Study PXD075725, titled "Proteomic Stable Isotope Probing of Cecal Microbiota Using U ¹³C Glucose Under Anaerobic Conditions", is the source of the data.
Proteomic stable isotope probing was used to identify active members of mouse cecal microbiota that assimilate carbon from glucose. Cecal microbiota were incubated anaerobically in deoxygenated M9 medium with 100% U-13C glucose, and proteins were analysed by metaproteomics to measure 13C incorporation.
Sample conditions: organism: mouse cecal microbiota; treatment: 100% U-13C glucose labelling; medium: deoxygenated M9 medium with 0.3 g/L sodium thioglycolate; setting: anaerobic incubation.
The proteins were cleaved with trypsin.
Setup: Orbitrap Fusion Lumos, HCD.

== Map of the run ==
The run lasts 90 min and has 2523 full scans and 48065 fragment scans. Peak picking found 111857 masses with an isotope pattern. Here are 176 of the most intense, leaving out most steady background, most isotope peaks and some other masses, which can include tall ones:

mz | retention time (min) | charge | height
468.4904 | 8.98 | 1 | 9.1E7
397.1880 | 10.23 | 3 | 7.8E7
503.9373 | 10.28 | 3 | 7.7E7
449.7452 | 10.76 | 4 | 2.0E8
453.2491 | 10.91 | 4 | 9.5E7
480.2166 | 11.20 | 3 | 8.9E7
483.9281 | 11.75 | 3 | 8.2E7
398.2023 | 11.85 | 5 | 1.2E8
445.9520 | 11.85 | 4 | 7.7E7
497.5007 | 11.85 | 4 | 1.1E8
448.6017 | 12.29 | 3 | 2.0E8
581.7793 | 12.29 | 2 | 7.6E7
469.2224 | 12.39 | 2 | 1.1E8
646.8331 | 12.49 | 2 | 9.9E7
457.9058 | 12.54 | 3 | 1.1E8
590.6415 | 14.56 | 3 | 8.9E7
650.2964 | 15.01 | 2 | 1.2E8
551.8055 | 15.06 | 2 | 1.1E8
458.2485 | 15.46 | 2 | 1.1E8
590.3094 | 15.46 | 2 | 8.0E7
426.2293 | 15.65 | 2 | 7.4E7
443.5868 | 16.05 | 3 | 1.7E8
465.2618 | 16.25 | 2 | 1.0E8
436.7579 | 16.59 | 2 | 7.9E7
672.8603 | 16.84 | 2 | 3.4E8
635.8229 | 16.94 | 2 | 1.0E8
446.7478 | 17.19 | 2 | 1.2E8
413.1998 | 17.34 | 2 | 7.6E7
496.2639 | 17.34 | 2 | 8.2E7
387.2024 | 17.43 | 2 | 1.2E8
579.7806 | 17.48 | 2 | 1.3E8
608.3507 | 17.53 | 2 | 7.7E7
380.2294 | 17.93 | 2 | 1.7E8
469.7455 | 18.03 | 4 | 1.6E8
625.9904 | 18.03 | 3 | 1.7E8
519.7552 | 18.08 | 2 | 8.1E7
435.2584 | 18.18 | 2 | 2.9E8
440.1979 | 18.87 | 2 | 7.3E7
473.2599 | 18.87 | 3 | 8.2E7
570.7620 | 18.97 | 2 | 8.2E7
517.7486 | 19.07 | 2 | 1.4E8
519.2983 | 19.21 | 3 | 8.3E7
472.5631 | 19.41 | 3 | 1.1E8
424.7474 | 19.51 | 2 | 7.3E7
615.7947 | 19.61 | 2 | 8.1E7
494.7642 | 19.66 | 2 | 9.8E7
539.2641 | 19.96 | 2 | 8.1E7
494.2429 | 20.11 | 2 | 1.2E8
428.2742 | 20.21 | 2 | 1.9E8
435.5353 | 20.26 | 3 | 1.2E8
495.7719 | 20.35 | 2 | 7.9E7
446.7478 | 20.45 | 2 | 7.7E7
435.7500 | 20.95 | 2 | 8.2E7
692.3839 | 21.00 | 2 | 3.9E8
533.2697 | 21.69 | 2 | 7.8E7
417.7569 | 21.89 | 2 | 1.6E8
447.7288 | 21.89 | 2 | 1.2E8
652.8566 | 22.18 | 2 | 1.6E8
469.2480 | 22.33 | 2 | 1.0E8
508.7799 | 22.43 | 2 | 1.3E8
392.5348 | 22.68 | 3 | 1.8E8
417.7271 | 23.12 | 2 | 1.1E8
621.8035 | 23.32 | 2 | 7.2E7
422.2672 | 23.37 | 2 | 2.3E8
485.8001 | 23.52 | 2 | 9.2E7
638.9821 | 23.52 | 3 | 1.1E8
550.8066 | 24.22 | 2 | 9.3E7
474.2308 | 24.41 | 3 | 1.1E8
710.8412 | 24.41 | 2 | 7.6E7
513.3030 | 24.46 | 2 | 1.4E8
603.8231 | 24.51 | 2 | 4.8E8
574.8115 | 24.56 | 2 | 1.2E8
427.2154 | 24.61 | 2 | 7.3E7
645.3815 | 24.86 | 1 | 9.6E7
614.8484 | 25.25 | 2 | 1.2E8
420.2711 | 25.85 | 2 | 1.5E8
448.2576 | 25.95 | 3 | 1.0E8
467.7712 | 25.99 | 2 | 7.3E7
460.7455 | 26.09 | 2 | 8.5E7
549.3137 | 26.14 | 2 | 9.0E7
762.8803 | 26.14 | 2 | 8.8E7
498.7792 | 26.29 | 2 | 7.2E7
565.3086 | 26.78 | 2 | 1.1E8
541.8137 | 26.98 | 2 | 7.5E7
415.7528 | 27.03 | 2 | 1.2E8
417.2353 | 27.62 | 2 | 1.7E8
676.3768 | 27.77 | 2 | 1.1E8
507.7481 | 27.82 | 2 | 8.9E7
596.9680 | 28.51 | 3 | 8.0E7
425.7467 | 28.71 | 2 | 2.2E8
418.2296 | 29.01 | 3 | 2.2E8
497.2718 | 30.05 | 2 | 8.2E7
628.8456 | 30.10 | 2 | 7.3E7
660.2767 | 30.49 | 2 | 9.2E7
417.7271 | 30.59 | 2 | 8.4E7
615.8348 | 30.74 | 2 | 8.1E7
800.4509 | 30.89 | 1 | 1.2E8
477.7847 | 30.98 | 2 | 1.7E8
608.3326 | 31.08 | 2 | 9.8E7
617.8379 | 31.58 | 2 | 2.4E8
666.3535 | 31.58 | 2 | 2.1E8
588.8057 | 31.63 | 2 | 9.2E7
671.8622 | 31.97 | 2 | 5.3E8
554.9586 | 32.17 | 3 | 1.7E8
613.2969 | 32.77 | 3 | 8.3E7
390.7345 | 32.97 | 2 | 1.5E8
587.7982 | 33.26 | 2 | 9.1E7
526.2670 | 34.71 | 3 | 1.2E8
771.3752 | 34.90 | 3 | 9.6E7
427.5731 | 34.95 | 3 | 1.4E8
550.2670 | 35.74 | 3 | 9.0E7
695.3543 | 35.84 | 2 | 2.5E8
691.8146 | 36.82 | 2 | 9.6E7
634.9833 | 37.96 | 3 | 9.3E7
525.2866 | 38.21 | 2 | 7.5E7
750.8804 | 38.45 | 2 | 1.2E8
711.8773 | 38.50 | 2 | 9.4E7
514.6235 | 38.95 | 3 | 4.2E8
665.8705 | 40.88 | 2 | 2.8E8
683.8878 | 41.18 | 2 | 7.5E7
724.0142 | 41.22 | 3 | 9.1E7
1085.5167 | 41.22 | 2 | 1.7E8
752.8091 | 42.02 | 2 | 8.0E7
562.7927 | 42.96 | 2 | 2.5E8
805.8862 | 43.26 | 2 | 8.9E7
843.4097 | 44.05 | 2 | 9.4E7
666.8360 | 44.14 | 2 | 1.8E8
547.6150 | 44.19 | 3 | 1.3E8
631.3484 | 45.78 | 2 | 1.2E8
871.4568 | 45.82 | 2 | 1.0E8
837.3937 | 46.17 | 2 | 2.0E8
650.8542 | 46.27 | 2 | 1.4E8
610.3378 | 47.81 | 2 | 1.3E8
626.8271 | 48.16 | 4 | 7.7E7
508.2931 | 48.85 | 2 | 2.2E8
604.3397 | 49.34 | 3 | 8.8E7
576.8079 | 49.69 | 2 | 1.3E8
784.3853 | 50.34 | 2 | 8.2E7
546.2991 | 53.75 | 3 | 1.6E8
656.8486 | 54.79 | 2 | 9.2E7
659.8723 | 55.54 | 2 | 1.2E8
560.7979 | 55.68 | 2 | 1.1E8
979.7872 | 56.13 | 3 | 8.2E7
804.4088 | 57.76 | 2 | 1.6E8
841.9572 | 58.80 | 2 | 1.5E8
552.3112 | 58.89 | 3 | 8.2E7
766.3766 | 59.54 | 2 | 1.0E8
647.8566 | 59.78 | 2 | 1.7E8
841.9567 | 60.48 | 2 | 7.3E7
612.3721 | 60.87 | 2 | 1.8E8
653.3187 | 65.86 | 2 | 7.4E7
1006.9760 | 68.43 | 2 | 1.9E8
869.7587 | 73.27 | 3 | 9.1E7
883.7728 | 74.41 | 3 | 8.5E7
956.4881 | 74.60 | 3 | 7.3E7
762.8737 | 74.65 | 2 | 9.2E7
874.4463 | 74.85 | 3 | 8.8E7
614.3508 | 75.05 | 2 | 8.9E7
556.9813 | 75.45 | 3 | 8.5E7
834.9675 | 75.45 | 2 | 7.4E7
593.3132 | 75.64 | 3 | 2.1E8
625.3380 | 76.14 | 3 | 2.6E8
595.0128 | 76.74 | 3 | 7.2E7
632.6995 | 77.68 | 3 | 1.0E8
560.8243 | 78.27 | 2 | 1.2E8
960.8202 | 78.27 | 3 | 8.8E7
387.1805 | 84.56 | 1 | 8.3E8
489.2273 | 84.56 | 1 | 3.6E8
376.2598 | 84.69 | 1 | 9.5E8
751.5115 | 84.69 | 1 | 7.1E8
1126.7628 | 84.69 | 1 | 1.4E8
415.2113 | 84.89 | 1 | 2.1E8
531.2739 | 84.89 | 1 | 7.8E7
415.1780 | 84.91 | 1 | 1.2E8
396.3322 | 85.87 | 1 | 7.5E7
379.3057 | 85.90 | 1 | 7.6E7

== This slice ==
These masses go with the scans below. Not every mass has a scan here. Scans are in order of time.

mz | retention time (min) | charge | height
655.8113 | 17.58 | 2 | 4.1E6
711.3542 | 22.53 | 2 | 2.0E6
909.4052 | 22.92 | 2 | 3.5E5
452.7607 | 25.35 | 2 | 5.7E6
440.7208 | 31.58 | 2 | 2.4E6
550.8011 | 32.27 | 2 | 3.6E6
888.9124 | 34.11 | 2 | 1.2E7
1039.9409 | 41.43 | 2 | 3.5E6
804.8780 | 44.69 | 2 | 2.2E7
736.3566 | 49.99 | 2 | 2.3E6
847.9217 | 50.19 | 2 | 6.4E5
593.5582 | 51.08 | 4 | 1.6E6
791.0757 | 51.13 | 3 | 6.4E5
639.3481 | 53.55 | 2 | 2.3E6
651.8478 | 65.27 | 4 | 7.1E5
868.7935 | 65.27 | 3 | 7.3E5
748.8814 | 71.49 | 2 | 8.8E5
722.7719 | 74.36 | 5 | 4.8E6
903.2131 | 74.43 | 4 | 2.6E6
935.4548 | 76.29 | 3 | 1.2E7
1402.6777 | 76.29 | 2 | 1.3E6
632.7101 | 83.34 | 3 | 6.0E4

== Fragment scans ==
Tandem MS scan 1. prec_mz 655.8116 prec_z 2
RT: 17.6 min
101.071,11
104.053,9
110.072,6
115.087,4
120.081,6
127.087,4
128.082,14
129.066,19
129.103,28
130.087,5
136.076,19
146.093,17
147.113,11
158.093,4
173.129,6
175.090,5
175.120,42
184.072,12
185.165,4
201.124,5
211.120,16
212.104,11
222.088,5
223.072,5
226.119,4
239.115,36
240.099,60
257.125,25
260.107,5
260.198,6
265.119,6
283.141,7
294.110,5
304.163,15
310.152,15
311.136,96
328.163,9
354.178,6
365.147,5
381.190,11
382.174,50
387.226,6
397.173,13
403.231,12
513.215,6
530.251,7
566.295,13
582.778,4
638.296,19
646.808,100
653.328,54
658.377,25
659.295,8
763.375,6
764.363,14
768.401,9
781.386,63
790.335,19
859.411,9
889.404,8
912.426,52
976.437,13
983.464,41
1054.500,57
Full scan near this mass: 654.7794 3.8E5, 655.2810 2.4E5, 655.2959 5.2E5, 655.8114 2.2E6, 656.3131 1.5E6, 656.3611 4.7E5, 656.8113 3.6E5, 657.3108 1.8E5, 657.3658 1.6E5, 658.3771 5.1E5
Possible identities: {"QQAAMQSYVER": 0.99}
Peak labels: 175.12 (y1); 304.16 (y2); 403.23 (y3); 566.30 (y4); 653.33 (y5); 781.39 (y6); 912.43 (y7); 983.46 (y8); 1054.50 (y9); 257.13 (b2); 328.16 (b3); 158.09 (y1-NH3); 763.38 (y6-H2O); 764.36 (y6-NH3); 582.78 (y10-H2O 2+); 239.12 (b2-H2O); 240.10 (b2-NH3); 310.15 (b3-H2O); 311.14 (b3-NH3); 381.19 (b4-H2O); 382.17 (b4-NH3); 513.22 (b5-NH3); 101.07 (a1); 646.81 (precursor-H2O 2+); 260.11 (internal MQ); 104.05 (immonium M); 136.08 (immonium Y)

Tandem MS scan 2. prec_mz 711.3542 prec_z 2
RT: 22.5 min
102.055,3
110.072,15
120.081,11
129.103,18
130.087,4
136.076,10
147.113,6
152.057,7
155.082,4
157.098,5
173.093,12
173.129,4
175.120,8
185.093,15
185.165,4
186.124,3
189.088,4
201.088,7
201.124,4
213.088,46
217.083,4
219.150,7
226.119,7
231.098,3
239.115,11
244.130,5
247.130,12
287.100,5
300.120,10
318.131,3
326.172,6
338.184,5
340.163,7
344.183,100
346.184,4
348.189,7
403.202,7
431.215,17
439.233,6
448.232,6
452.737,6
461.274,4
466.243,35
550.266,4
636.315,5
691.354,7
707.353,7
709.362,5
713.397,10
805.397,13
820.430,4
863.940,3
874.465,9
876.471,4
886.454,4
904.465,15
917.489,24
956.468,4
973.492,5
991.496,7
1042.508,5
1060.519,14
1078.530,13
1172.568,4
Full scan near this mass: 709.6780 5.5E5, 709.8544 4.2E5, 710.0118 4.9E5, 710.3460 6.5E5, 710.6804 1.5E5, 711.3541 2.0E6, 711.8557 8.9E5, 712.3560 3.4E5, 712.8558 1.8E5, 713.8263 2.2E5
Possible identities: {"HTVQPQNVSSPDL": 0.99}
Peak labels: 247.13 (y2); 344.18 (y3); 431.22 (y4); 956.47 (y9); 239.12 (b2); 338.18 (b3); 466.24 (b4); 691.35 (b6); 346.18 (b6 2+); 805.40 (b7); 403.20 (b7 2+); 904.47 (b8); 452.74 (b8 2+); 991.50 (b9); 1078.53 (b10); 326.17 (y3-H2O); 448.23 (b4-H2O); 886.45 (b8-H2O); 973.49 (b9-H2O); 1060.52 (b10-H2O); 876.47 (a8); 157.10 (internal SP-CO); 173.13 (internal TV-CO); 185.09 (internal SP); 201.12 (internal TV); 213.09 (internal PD); 226.12 (internal QP); 300.12 (internal SPD); 340.16 (internal PQN); 439.23 (internal PQNV); 110.07 (immonium H)

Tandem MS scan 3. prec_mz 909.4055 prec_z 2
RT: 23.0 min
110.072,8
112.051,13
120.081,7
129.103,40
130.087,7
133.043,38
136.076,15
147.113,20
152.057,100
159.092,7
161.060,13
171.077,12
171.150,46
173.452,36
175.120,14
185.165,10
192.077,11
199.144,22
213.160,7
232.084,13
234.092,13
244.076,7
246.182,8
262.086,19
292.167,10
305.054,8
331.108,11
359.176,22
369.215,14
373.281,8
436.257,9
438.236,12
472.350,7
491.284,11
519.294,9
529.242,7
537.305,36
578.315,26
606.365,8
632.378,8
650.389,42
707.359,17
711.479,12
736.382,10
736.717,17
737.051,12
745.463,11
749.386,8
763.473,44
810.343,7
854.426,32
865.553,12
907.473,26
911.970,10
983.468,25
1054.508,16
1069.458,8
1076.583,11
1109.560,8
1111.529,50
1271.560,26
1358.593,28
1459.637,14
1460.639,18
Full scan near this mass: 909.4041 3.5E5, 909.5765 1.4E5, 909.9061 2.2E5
Possible identities: {"VVC[+57.0215]TSC[+57.0215]GAEFESGSTVK": 0.99}
Peak labels: 147.11 (y1); 246.18 (y2); 491.28 (y5); 578.32 (y6); 707.36 (y7); 854.43 (y8); 983.47 (y9); 1054.51 (y10); 1111.53 (y11); 1271.56 (y12); 1358.59 (y13); 1459.64 (y14); 810.34 (y15 2+); 199.14 (b2); 359.18 (b3); 129.10 (y1-H2O); 130.09 (y1-NH3); 529.24 (b5-H2O); 171.15 (a2); 120.08 (immonium F); 133.04 (immonium C(cam)); 1460.64 (y14 M+1)

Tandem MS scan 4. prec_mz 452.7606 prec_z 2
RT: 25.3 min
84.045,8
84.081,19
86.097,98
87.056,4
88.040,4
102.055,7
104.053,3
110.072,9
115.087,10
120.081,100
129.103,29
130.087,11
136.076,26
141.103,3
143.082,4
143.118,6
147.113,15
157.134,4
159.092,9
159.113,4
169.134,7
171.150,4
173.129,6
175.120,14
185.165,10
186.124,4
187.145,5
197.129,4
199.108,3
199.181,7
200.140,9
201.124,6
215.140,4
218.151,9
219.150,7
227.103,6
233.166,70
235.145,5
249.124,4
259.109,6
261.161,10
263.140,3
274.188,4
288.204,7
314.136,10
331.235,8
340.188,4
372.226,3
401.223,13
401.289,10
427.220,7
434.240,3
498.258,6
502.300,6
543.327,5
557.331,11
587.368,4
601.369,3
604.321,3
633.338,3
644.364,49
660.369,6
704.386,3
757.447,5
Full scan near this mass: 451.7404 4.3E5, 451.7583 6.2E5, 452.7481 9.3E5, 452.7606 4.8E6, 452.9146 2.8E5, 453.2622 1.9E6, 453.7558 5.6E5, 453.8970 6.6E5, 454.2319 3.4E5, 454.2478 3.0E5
Possible identities: {"FISPELAK": 0.90}
Peak labels: 147.11 (y1); 218.15 (y2); 331.24 (y3); 557.33 (y5); 644.36 (y6); 757.45 (y7); 261.16 (b2); 129.10 (y1-H2O); 130.09 (y1-NH3); 200.14 (y2-H2O); 201.12 (y2-NH3); 233.17 (a2); 199.11 (internal PE-CO); 227.10 (internal PE); 314.14 (internal SPE); 340.19 (internal PEL); 427.22 (internal ISPE); 84.05 (immonium E-H2O); 84.08 (immonium K-NH3); 86.10 (immonium L/I); 102.06 (immonium E); 120.08 (immonium F)

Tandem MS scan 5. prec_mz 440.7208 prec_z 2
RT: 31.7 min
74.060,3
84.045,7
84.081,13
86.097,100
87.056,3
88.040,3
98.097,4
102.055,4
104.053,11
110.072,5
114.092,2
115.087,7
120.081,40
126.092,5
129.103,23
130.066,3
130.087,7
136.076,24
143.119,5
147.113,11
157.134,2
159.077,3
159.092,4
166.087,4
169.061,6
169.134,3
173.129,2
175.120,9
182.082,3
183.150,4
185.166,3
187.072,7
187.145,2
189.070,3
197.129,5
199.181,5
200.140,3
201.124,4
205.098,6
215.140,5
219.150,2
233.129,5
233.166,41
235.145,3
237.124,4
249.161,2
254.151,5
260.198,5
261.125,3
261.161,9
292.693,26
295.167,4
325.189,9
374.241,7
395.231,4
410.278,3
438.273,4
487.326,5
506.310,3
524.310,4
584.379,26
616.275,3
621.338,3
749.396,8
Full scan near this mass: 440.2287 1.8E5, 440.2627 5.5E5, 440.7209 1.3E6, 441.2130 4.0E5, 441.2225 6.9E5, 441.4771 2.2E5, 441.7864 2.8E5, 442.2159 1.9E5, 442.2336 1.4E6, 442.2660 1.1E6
Possible identities: {"MGADAFLR": 0.80}
Peak labels: 175.12 (y1); 506.31 (y4); 621.34 (y5); 749.40 (y7); 189.07 (b2); 86.10 (immonium L/I); 88.04 (immonium D); 104.05 (immonium M); 120.08 (immonium F)

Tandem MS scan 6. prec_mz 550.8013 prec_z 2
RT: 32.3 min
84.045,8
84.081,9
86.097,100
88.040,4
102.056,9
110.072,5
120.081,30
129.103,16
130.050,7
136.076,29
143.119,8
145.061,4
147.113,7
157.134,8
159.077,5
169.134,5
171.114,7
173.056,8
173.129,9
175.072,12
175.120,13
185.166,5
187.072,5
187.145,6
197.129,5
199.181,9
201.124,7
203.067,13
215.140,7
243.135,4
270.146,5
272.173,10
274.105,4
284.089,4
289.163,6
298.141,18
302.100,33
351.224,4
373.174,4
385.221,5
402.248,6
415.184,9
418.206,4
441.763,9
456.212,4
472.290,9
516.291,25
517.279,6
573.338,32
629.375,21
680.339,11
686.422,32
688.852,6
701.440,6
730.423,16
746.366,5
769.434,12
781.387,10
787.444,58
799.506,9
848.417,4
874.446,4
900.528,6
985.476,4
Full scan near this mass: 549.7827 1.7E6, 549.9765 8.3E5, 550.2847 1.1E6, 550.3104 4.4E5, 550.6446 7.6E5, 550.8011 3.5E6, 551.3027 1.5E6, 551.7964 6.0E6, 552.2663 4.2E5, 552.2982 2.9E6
Possible identities: {"DGEILTTVPR": 0.99}
Peak labels: 175.12 (y1); 272.17 (y2); 472.29 (y4); 573.34 (y5); 686.42 (y6); 799.51 (y7); 173.06 (b2); 302.10 (b3); 415.18 (b4); 284.09 (b3-H2O); 88.04 (a1); 145.06 (a2); 274.11 (a3); 84.05 (immonium E-H2O); 86.10 (immonium L/I); 102.06 (immonium E)

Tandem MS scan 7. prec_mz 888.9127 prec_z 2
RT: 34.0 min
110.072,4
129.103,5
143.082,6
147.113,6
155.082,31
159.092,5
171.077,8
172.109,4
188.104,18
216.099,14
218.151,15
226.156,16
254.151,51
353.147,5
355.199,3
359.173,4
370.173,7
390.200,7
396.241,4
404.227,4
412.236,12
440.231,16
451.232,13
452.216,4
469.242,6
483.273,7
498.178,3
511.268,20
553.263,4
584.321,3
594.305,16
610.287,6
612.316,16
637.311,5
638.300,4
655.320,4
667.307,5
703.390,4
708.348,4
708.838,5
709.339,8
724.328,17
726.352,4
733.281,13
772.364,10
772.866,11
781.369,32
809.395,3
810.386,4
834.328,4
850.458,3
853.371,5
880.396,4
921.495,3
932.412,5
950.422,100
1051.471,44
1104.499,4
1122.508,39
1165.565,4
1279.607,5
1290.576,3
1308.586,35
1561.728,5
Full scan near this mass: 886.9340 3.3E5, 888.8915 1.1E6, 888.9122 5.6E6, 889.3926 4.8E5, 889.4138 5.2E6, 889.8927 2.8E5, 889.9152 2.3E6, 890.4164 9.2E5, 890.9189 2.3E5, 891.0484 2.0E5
Possible identities: {"NTPGVWATPEGGGYGDAK": 0.99}
Peak labels: 147.11 (y1); 218.15 (y2); 390.20 (y4); 553.26 (y5); 610.29 (y6); 667.31 (y7); 724.33 (y8); 853.37 (y9); 950.42 (y10); 1051.47 (y11); 1122.51 (y12); 1308.59 (y13); 1561.73 (y16); 781.37 (y16 2+); 216.10 (b2); 370.17 (b4); 469.24 (b5); 655.32 (b6); 726.35 (b7); 129.10 (y1-H2O); 932.41 (y10-H2O); 1104.50 (y12-H2O); 1290.58 (y13-H2O); 772.36 (y16-H2O 2+); 353.15 (b4-NH3); 451.23 (b5-H2O); 452.22 (b5-NH3); 637.31 (b6-H2O); 638.30 (b6-NH3); 708.35 (b7-H2O); 709.34 (b7-NH3); 809.40 (b8-H2O); 810.39 (b8-NH3); 188.10 (a2); 880.40 (precursor-NH3 2+); 155.08 (internal PG); 254.15 (internal PGV); 355.20 (internal TPGV); 359.17 (internal WAT); 440.23 (internal PGVW); 511.27 (internal PGVWA); 612.32 (internal PGVWAT); 159.09 (immonium W); 772.87 (y16-H2O 2+ M+1)

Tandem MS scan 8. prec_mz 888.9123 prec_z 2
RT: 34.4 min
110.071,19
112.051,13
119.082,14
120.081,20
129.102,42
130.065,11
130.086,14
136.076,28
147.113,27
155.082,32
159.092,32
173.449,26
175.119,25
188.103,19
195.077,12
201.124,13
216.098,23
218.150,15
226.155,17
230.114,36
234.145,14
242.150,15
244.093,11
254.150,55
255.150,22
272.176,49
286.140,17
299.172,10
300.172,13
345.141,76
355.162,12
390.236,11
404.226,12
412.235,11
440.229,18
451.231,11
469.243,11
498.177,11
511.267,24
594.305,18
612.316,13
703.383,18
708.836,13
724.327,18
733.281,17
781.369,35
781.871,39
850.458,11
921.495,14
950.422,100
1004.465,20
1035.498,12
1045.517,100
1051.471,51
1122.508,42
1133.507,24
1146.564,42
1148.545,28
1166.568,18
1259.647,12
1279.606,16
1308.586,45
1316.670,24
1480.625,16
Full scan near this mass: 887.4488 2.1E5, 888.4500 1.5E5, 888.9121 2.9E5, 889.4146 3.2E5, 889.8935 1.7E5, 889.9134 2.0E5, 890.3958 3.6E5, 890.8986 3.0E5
Same precursor as scan 7 and at about the same time. Recurring here: that scan's y1, y2, y8, y10, y11, y12, y13 and y16 2+.
Possible identities: {"NTPGVWATPEGGGYGDAK": 0.90}
Peak labels: 147.11 (y1); 218.15 (y2); 724.33 (y8); 950.42 (y10); 1051.47 (y11); 1122.51 (y12); 1308.59 (y13); 781.37 (y16 2+); 216.10 (b2); 469.24 (b5); 129.10 (y1-H2O); 130.09 (y1-NH3); 201.12 (y2-NH3); 451.23 (b5-H2O); 1035.50 (b10-H2O); 188.10 (a2); 244.09 (internal EGG); 254.15 (internal PGV); 440.23 (internal PGVW); 511.27 (internal PGVWA); 612.32 (internal PGVWAT); 136.08 (immonium Y); 159.09 (immonium W); 781.87 (y16 2+ M+1)
Likely interfering peptide: TQDLGLTPQESEQLSK, 2+, precursor 887.45. Ions: 230.11 (b2); 234.15 (y2); 345.14 (b3); 1045.52 (y9); 1146.56 (y10); 1259.65 (y11); 1316.67 (y12)

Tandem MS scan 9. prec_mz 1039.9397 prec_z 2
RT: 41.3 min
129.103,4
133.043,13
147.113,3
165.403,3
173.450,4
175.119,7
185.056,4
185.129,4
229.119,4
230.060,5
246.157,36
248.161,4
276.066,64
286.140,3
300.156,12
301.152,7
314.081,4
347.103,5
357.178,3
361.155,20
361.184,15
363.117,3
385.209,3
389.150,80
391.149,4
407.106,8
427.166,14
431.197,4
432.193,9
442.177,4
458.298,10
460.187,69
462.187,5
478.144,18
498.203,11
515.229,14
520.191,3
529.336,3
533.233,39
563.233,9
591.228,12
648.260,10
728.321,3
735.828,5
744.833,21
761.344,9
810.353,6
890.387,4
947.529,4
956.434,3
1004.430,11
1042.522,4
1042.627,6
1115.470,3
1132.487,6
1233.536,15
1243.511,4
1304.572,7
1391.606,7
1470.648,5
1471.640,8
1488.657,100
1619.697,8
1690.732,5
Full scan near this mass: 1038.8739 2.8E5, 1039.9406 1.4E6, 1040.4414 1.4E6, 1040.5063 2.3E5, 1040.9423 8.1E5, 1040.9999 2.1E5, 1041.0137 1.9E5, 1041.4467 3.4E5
Possible identities: {"C[+57.0215]DIAMPSATQNELDGDDAR": 0.50, "C[+57.0215]DIAMPSATQNEIDGDDAR": 0.50}
The I/L forms fit the peaks equally well.
Peak labels (best match): 175.12 (y1); 246.16 (y2); 361.18 (y3); 533.23 (y5); 648.26 (y6); 761.34 (y7); 890.39 (y8); 1004.43 (y9); 1132.49 (y10); 1233.54 (y11); 1304.57 (y12); 1391.61 (y13); 1488.66 (y14); 744.83 (y14 2+); 1619.70 (y15); 810.35 (y15 2+); 1690.73 (y16); 276.07 (b2); 389.15 (b3); 460.19 (b4); 591.23 (b5); 1115.47 (y10-NH3); 1470.65 (y14-H2O); 1471.64 (y14-NH3); 735.83 (y14-H2O 2+); 442.18 (b4-H2O); 133.04 (a1); 361.16 (a3); 432.19 (a4); 563.23 (a5); 185.13 (internal IA); 229.12 (internal DI); 286.14 (internal LDG); 300.16 (internal DIA); 301.15 (internal ATQ); 357.18 (internal NEL); 431.20 (internal DIAM)

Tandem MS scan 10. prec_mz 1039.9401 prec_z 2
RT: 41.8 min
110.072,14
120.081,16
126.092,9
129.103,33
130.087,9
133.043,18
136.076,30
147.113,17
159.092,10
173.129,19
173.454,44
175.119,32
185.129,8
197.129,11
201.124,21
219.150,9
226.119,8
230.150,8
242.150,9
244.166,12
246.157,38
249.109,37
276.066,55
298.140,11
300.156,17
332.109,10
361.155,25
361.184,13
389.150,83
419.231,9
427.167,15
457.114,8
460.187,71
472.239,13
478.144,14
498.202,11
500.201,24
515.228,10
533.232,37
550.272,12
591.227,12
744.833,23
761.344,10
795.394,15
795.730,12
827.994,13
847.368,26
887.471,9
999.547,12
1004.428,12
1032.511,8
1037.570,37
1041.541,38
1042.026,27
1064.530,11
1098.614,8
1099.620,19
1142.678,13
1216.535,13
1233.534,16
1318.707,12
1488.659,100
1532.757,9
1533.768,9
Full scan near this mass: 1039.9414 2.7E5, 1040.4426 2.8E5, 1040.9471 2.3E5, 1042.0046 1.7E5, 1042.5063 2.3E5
Possible identities: {"C[+57.0215]DIAMPSATQNELDGDDAR": 0.50, "C[+57.0215]DIAMPSATQNEIDGDDAR": 0.50}
The I/L forms fit the peaks equally well.
Peak labels (best match): 175.12 (y1); 246.16 (y2); 361.18 (y3); 533.23 (y5); 761.34 (y7); 1004.43 (y9); 1233.53 (y11); 1488.66 (y14); 744.83 (y14 2+); 276.07 (b2); 389.15 (b3); 460.19 (b4); 591.23 (b5); 133.04 (a1); 361.16 (a3); 185.13 (internal IA); 300.16 (internal DIA)

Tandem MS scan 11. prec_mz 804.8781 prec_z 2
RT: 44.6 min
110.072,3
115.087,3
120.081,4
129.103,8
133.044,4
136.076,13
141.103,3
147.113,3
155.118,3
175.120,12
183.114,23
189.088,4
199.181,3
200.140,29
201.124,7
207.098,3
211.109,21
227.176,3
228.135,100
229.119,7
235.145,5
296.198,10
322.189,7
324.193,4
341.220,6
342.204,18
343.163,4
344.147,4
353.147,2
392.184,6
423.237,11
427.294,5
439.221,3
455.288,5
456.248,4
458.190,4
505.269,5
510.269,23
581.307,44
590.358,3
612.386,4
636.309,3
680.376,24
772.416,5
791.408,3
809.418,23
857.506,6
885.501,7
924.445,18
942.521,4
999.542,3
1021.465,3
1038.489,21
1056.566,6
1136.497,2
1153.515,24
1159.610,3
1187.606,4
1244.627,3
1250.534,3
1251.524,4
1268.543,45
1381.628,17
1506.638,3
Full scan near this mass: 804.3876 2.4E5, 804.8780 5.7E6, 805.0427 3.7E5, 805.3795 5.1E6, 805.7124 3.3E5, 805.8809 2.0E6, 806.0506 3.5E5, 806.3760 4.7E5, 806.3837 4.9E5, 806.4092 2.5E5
Possible identities: {"LNIDDNDEVASTFR": 0.99}
Peak labels: 175.12 (y1); 322.19 (y2); 423.24 (y3); 510.27 (y4); 581.31 (y5); 680.38 (y6); 809.42 (y7); 924.45 (y8); 1038.49 (y9); 1153.52 (y10); 1268.54 (y11); 1381.63 (y12); 228.14 (b2); 341.22 (b3); 456.25 (b4); 791.41 (y7-H2O); 1021.47 (y9-NH3); 1136.50 (y10-NH3); 1250.53 (y11-H2O); 1251.52 (y11-NH3); 211.11 (b2-NH3); 324.19 (b3-NH3); 439.22 (b4-NH3); 200.14 (a2); 189.09 (internal ST); 201.12 (internal ID-CO); 229.12 (internal ID); 343.16 (internal NID); 344.15 (internal IDD); 458.19 (internal NIDD); 120.08 (immonium F)

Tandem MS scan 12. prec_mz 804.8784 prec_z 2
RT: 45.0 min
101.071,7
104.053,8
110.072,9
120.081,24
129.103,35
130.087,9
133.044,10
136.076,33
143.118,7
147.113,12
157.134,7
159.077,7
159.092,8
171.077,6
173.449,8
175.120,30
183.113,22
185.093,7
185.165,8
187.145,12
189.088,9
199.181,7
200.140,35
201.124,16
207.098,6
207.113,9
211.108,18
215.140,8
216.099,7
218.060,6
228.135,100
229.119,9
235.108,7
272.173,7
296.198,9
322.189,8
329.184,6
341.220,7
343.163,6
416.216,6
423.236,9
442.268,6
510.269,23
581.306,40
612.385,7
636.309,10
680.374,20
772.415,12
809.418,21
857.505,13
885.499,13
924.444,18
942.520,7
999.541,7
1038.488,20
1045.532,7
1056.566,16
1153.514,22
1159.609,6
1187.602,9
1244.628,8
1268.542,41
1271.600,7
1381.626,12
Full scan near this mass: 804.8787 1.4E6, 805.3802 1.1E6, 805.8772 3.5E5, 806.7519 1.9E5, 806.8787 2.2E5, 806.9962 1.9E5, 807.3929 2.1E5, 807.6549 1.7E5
The same precursor as scan 11 and at about the same time. Recurring here: scan 11's y5, y6, y7, y8, y9, y10, y11 and y12.
Possible identities: {"LNIDDNDEVASTFR": 0.99}
Peak labels: 175.12 (y1); 322.19 (y2); 423.24 (y3); 510.27 (y4); 581.31 (y5); 680.37 (y6); 809.42 (y7); 924.44 (y8); 1038.49 (y9); 1153.51 (y10); 1268.54 (y11); 1381.63 (y12); 228.14 (b2); 341.22 (b3); 211.11 (b2-NH3); 200.14 (a2); 159.08 (internal AS); 171.08 (internal ST-H2O); 189.09 (internal ST); 201.12 (internal ID-CO); 229.12 (internal ID); 343.16 (internal NID); 120.08 (immonium F)

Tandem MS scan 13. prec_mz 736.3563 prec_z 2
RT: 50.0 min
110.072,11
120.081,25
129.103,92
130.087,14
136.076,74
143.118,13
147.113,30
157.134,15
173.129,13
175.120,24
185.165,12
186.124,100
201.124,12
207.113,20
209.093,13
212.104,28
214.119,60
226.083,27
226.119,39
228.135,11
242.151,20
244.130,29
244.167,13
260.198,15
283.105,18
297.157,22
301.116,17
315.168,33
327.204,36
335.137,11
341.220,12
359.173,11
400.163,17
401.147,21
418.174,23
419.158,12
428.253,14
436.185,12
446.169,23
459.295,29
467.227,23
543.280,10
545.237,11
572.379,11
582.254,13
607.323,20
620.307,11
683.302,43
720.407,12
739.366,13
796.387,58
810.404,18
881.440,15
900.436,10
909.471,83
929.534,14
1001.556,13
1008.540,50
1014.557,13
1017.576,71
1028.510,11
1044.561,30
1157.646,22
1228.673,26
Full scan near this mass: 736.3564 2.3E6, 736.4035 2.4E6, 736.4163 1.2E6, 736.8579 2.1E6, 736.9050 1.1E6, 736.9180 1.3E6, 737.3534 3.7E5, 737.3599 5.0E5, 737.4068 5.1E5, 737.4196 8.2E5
Possible identities: {"ENGYVLLTDYER": 0.99}
Peak labels: 175.12 (y1); 467.23 (y3); 582.25 (y4); 683.30 (y5); 796.39 (y6); 909.47 (y7); 1008.54 (y8); 301.12 (b3); 226.08 (b2-H2O); 283.11 (b3-H2O); 446.17 (b4-H2O); 545.24 (b5-H2O); 335.14 (internal NGY); 136.08 (immonium Y)

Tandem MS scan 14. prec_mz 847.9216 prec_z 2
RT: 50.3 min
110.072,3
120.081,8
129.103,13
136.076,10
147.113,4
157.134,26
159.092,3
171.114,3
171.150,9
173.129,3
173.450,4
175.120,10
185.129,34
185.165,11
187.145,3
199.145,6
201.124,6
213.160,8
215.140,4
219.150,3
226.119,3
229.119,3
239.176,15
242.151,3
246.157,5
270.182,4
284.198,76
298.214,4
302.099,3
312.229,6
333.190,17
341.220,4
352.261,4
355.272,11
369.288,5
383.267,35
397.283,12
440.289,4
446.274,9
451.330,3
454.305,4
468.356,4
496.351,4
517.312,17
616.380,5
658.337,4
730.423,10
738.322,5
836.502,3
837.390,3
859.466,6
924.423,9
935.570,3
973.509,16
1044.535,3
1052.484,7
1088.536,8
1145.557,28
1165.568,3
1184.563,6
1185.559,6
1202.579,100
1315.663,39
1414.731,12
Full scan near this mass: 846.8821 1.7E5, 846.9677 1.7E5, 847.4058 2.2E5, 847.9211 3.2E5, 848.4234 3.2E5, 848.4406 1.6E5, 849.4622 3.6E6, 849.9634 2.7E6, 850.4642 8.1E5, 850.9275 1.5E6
Possible identities: {"ISITDLQSVTC[+57.0215]NTSR": 0.90}
Peak labels: 175.12 (y1); 738.32 (y6); 837.39 (y7); 924.42 (y8); 1052.48 (y9); 1165.57 (y10); 201.12 (b2); 173.13 (a2)

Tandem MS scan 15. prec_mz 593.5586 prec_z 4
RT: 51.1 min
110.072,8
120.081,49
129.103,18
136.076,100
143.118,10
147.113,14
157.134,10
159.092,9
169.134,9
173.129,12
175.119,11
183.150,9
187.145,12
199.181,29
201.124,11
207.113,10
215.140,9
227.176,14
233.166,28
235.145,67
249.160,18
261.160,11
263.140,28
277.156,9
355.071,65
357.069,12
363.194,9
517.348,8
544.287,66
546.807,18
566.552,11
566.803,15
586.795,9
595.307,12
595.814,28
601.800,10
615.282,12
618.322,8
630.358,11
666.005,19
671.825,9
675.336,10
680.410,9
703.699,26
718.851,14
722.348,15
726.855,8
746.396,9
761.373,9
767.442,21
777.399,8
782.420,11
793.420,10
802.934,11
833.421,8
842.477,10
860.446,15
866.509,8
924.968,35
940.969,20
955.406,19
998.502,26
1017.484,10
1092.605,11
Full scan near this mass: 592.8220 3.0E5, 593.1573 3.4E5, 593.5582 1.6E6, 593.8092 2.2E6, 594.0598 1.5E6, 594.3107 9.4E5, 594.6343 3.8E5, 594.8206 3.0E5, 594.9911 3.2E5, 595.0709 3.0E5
Possible identities: {"VYLFEDC[+57.0215]RPVPEVSYTIRK": 0.99}
Peak labels: 147.11 (y1); 517.35 (y4); 680.41 (y5); 767.44 (y6); 866.51 (y7); 1092.61 (y9); 546.81 (y9 2+); 802.93 (y13 2+); 860.45 (y14 2+); 924.97 (y15 2+); 998.50 (y16 2+); 666.01 (y16 3+); 703.70 (y17 3+); 263.14 (b2); 129.10 (y1-H2O); 235.15 (a2); 187.15 (internal TI-CO); 215.14 (internal TI); 233.17 (internal LF-CO); 249.16 (internal YL-CO); 261.16 (internal LF); 277.16 (internal YL); 120.08 (immonium F); 136.08 (immonium Y)

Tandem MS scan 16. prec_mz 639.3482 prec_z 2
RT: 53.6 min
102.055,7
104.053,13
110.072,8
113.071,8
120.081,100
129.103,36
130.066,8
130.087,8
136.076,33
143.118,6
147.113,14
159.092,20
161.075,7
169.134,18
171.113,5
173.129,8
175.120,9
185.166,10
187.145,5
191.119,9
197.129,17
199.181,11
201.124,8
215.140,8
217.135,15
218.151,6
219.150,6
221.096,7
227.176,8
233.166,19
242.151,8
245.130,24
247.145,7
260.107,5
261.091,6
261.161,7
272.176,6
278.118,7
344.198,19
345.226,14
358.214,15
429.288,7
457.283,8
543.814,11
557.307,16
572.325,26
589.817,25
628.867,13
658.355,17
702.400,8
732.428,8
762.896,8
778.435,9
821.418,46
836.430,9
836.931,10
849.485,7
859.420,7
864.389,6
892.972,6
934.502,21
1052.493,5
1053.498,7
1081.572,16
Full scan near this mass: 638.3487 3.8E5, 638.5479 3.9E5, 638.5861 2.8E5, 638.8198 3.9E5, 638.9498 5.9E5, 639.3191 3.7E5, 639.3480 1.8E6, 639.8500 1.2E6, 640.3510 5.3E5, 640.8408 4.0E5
Possible identities: {"AGKSITMNTLNK": 0.55}
Peak labels: 147.11 (y1); 261.16 (y2); 821.42 (y7); 934.50 (y8); 344.20 (b4); 457.28 (b5); 129.10 (y1-H2O); 130.09 (y1-NH3); 429.29 (a5); 104.05 (immonium M)

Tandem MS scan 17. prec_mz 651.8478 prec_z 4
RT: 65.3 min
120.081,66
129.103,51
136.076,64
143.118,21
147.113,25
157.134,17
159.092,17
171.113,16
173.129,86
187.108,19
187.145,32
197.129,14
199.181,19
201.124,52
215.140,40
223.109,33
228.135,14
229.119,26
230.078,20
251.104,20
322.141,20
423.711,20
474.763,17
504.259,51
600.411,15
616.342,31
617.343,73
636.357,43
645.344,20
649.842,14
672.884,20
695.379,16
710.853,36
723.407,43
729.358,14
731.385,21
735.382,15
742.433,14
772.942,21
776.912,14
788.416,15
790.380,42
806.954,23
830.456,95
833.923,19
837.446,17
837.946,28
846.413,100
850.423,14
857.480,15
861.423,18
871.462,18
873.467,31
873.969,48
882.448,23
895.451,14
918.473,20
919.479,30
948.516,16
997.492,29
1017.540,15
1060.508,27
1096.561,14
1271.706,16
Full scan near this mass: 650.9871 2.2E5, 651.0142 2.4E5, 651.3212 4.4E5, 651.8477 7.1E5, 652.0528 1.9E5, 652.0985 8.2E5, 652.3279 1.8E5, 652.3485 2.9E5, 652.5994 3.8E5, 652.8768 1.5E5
Possible identities: {"RFEAINDVDVTLTLVKPETAMNK": 0.99}
Peak labels: 147.11 (y1); 790.38 (y7); 918.47 (y8); 1017.54 (y9); 616.34 (y11 2+); 672.88 (y12 2+); 723.41 (y13 2+); 772.94 (y14 2+); 830.46 (y15 2+); 504.26 (b4); 617.34 (b5); 731.39 (b6); 846.41 (b7); 423.71 (b7 2+); 1060.51 (b9); 129.10 (y1-H2O); 120.08 (immonium F)

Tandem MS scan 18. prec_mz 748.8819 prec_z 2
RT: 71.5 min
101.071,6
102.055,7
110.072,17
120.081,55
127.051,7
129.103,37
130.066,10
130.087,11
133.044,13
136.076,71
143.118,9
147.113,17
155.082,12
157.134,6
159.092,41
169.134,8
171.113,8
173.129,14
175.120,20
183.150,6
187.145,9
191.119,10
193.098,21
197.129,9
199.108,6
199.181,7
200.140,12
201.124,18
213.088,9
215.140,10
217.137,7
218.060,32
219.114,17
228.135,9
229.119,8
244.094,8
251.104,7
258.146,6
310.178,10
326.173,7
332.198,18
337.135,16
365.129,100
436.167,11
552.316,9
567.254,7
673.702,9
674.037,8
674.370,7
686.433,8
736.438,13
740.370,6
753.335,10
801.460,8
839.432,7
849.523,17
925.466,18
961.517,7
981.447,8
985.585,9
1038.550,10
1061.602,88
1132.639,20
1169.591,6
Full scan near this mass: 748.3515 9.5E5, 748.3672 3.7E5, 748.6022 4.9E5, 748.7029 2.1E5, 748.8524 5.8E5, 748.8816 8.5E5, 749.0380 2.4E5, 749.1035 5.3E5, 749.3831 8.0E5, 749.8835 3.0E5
Possible identities: {"C[+57.0215]GFAPDIAILYTR": 0.99}
Peak labels: 175.12 (y1); 552.32 (y4); 736.44 (y6); 849.52 (y7); 1061.60 (y9); 1132.64 (y10); 218.06 (b2); 365.13 (b3); 436.17 (b4); 133.04 (a1); 337.14 (a3); 740.37 (precursor-NH3 2+); 191.12 (internal FA-CO); 201.12 (internal DI-CO); 213.09 (internal PD); 219.11 (internal FA); 229.12 (internal DI); 326.17 (internal PDI); 120.08 (immonium F); 136.08 (immonium Y)

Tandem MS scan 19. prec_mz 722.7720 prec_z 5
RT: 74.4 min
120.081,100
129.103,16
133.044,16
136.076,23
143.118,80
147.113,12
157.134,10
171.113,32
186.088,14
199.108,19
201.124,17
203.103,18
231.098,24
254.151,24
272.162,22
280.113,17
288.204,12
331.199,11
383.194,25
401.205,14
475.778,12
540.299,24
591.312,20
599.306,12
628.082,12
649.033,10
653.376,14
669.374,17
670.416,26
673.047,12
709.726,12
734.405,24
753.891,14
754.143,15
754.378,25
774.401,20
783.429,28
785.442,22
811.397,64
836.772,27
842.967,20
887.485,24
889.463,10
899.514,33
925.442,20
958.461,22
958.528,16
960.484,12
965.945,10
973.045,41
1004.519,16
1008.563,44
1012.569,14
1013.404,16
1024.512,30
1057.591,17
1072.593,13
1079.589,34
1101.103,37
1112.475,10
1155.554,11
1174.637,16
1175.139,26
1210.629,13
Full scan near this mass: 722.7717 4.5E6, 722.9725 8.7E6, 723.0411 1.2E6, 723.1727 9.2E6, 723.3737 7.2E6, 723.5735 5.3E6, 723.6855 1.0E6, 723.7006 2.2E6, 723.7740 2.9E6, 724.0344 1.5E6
Possible identities: {"GITEPTPTFSAC[+57.0215]FGQAFLELHPTKYAEELVKK": 0.90}
Peak labels: 147.11 (y1); 653.38 (y11 2+); 842.97 (y14 2+); 899.51 (y15 2+); 973.05 (y16 2+); 649.03 (y16 3+); 1008.56 (y17 2+); 1072.59 (y18 2+); 1101.10 (y19 2+); 734.41 (y19 3+); 1174.64 (y20 2+); 783.43 (y20 3+); 836.77 (y21 3+); 889.46 (y23 3+); 1004.52 (y26 3+); 171.11 (b2); 272.16 (b3); 401.21 (b4); 599.31 (b6); 129.10 (y1-H2O); 254.15 (b3-H2O); 383.19 (b4-H2O); 143.12 (a2); 186.09 (internal GQ); 199.11 (internal PT); 203.10 (internal TE-CO); 231.10 (internal TE); 120.08 (immonium F); 133.04 (immonium C(cam)); 136.08 (immonium Y); 1175.14 (y20 2+ M+1)
Likely interfering peptide: QMFGAEGYEVVAINDLTSPK, 3+, precursor 723.69. Ions: 331.20 (y3); 774.40 (y7); 887.49 (y8); 958.53 (y9); 1013.40 (b9); 1057.59 (y10); 1112.48 (b10)

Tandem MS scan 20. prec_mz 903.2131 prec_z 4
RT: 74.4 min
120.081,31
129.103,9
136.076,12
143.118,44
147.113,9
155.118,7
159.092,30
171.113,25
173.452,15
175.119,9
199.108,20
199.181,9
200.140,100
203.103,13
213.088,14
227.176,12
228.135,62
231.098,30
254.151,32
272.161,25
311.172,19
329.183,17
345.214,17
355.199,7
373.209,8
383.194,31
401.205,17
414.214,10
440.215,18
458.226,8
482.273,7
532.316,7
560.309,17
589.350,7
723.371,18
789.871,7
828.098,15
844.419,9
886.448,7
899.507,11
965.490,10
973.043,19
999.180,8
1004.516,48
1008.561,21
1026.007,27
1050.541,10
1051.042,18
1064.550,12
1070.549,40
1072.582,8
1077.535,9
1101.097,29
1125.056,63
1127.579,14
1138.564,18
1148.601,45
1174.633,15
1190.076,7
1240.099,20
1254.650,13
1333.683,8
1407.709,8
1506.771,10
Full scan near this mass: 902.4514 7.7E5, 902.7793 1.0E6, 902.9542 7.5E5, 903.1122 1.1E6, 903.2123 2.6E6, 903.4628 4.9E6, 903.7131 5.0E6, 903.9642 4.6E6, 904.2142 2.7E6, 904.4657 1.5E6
Same neutral mass as scan 19, in a different charge state and at about the same time. Shared peaks include scan 19's y1, y15 2+, y16 2+, y17 2+, y18 2+, y19 2+, y20 2+ and y26 3+.
Possible identities: {"GITEPTPTFSAC[+57.0215]FGQAFLELHPTKYAEELVKK": 0.90}
Peak labels: 147.11 (y1); 899.51 (y15 2+); 973.04 (y16 2+); 1008.56 (y17 2+); 1072.58 (y18 2+); 1101.10 (y19 2+); 1174.63 (y20 2+); 1254.65 (y21 2+); 1333.68 (y23 2+); 1004.52 (y26 3+); 1070.55 (y28 3+); 171.11 (b2); 272.16 (b3); 401.21 (b4); 129.10 (y1-H2O); 254.15 (b3-H2O); 383.19 (b4-H2O); 143.12 (a2); 373.21 (a4); 120.08 (immonium F); 136.08 (immonium Y)

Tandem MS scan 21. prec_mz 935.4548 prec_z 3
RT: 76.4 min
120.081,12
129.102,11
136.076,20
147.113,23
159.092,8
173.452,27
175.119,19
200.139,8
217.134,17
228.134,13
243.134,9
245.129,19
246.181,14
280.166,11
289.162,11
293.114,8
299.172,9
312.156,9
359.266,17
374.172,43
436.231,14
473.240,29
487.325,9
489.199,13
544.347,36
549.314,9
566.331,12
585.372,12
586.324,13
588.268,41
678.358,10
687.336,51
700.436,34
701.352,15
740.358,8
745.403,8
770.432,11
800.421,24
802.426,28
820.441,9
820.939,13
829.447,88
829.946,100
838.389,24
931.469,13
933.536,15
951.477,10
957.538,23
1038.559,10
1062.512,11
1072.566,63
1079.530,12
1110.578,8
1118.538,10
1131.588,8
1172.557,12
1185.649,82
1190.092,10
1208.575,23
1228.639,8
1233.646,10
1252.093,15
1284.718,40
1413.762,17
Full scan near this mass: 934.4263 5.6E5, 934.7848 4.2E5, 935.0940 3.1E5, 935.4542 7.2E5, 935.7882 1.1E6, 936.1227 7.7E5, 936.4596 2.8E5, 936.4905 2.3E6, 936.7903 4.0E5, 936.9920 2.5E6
Possible identities: {"IGAPNITTDQVDANSVEQLC[+57.0215]ELFNR": 0.90}
Peak labels: 175.12 (y1); 289.16 (y2); 436.23 (y3); 549.31 (y4); 678.36 (y5); 838.39 (y6); 951.48 (y7); 1079.53 (y8); 1208.58 (y9); 566.33 (b6); 1110.58 (b11); 1062.51 (y8-NH3); 120.08 (immonium F)

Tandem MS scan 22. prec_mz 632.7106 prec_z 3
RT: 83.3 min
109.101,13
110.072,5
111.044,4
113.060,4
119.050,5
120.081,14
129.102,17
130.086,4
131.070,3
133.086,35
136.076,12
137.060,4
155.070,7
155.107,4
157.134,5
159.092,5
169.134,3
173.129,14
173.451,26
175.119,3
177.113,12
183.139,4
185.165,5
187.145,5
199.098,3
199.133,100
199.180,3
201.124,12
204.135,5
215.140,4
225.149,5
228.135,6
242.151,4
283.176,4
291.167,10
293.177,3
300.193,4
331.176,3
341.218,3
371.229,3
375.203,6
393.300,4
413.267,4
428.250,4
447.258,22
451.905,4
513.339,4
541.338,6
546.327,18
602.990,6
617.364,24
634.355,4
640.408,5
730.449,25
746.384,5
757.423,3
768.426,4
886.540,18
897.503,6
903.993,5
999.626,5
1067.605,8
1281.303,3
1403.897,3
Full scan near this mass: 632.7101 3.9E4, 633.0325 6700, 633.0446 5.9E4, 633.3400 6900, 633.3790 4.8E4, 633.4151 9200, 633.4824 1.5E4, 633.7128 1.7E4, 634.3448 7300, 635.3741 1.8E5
Possible identities: {"SLVQLVEQLGVLAVGVSGK": 0.99}
Peak labels: 204.14 (y2); 291.17 (y3); 447.26 (y5); 546.33 (y6); 617.36 (y7); 730.45 (y8); 886.54 (y10); 999.63 (y11); 201.12 (b2); 300.19 (b3); 428.25 (b4); 541.34 (b5); 640.41 (b6); 897.50 (b8); 1067.61 (b10); 129.10 (y1-H2O); 130.09 (y1-NH3); 173.13 (a2); 513.34 (a5); 228.14 (internal AVG); 341.22 (internal LVQ)

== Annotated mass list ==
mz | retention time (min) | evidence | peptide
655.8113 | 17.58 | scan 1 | QQAAMQSYVER
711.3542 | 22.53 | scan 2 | HTVQPQNVSSPDL
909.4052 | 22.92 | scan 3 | VVC[+57.0215]TSC[+57.0215]GAEFESGSTVK
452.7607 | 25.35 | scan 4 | FISPELAK
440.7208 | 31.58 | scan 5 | MGADAFLR (uncertain)
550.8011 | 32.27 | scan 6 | DGEILTTVPR
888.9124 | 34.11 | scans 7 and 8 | NTPGVWATPEGGGYGDAK
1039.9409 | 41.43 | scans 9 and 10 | C[+57.0215]DIAMPSATQNELDGDDAR (I or L uncertain)
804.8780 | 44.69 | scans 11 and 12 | LNIDDNDEVASTFR
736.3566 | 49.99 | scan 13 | ENGYVLLTDYER
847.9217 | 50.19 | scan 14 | ISITDLQSVTC[+57.0215]NTSR
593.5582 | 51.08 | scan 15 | VYLFEDC[+57.0215]RPVPEVSYTIRK
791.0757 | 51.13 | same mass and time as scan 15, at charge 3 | VYLFEDC[+57.0215]RPVPEVSYTIRK
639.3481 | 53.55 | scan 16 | AGKSITMNTLNK (uncertain)
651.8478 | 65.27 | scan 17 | RFEAINDVDVTLTLVKPETAMNK
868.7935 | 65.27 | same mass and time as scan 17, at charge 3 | RFEAINDVDVTLTLVKPETAMNK
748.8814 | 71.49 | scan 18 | C[+57.0215]GFAPDIAILYTR
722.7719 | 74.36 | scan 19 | GITEPTPTFSAC[+57.0215]FGQAFLELHPTKYAEELVKK
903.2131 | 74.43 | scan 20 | GITEPTPTFSAC[+57.0215]FGQAFLELHPTKYAEELVKK
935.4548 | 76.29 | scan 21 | IGAPNITTDQVDANSVEQLC[+57.0215]ELFNR
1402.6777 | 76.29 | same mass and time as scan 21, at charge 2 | IGAPNITTDQVDANSVEQLC[+57.0215]ELFNR
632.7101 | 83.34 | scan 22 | SLVQLVEQLGVLAVGVSGK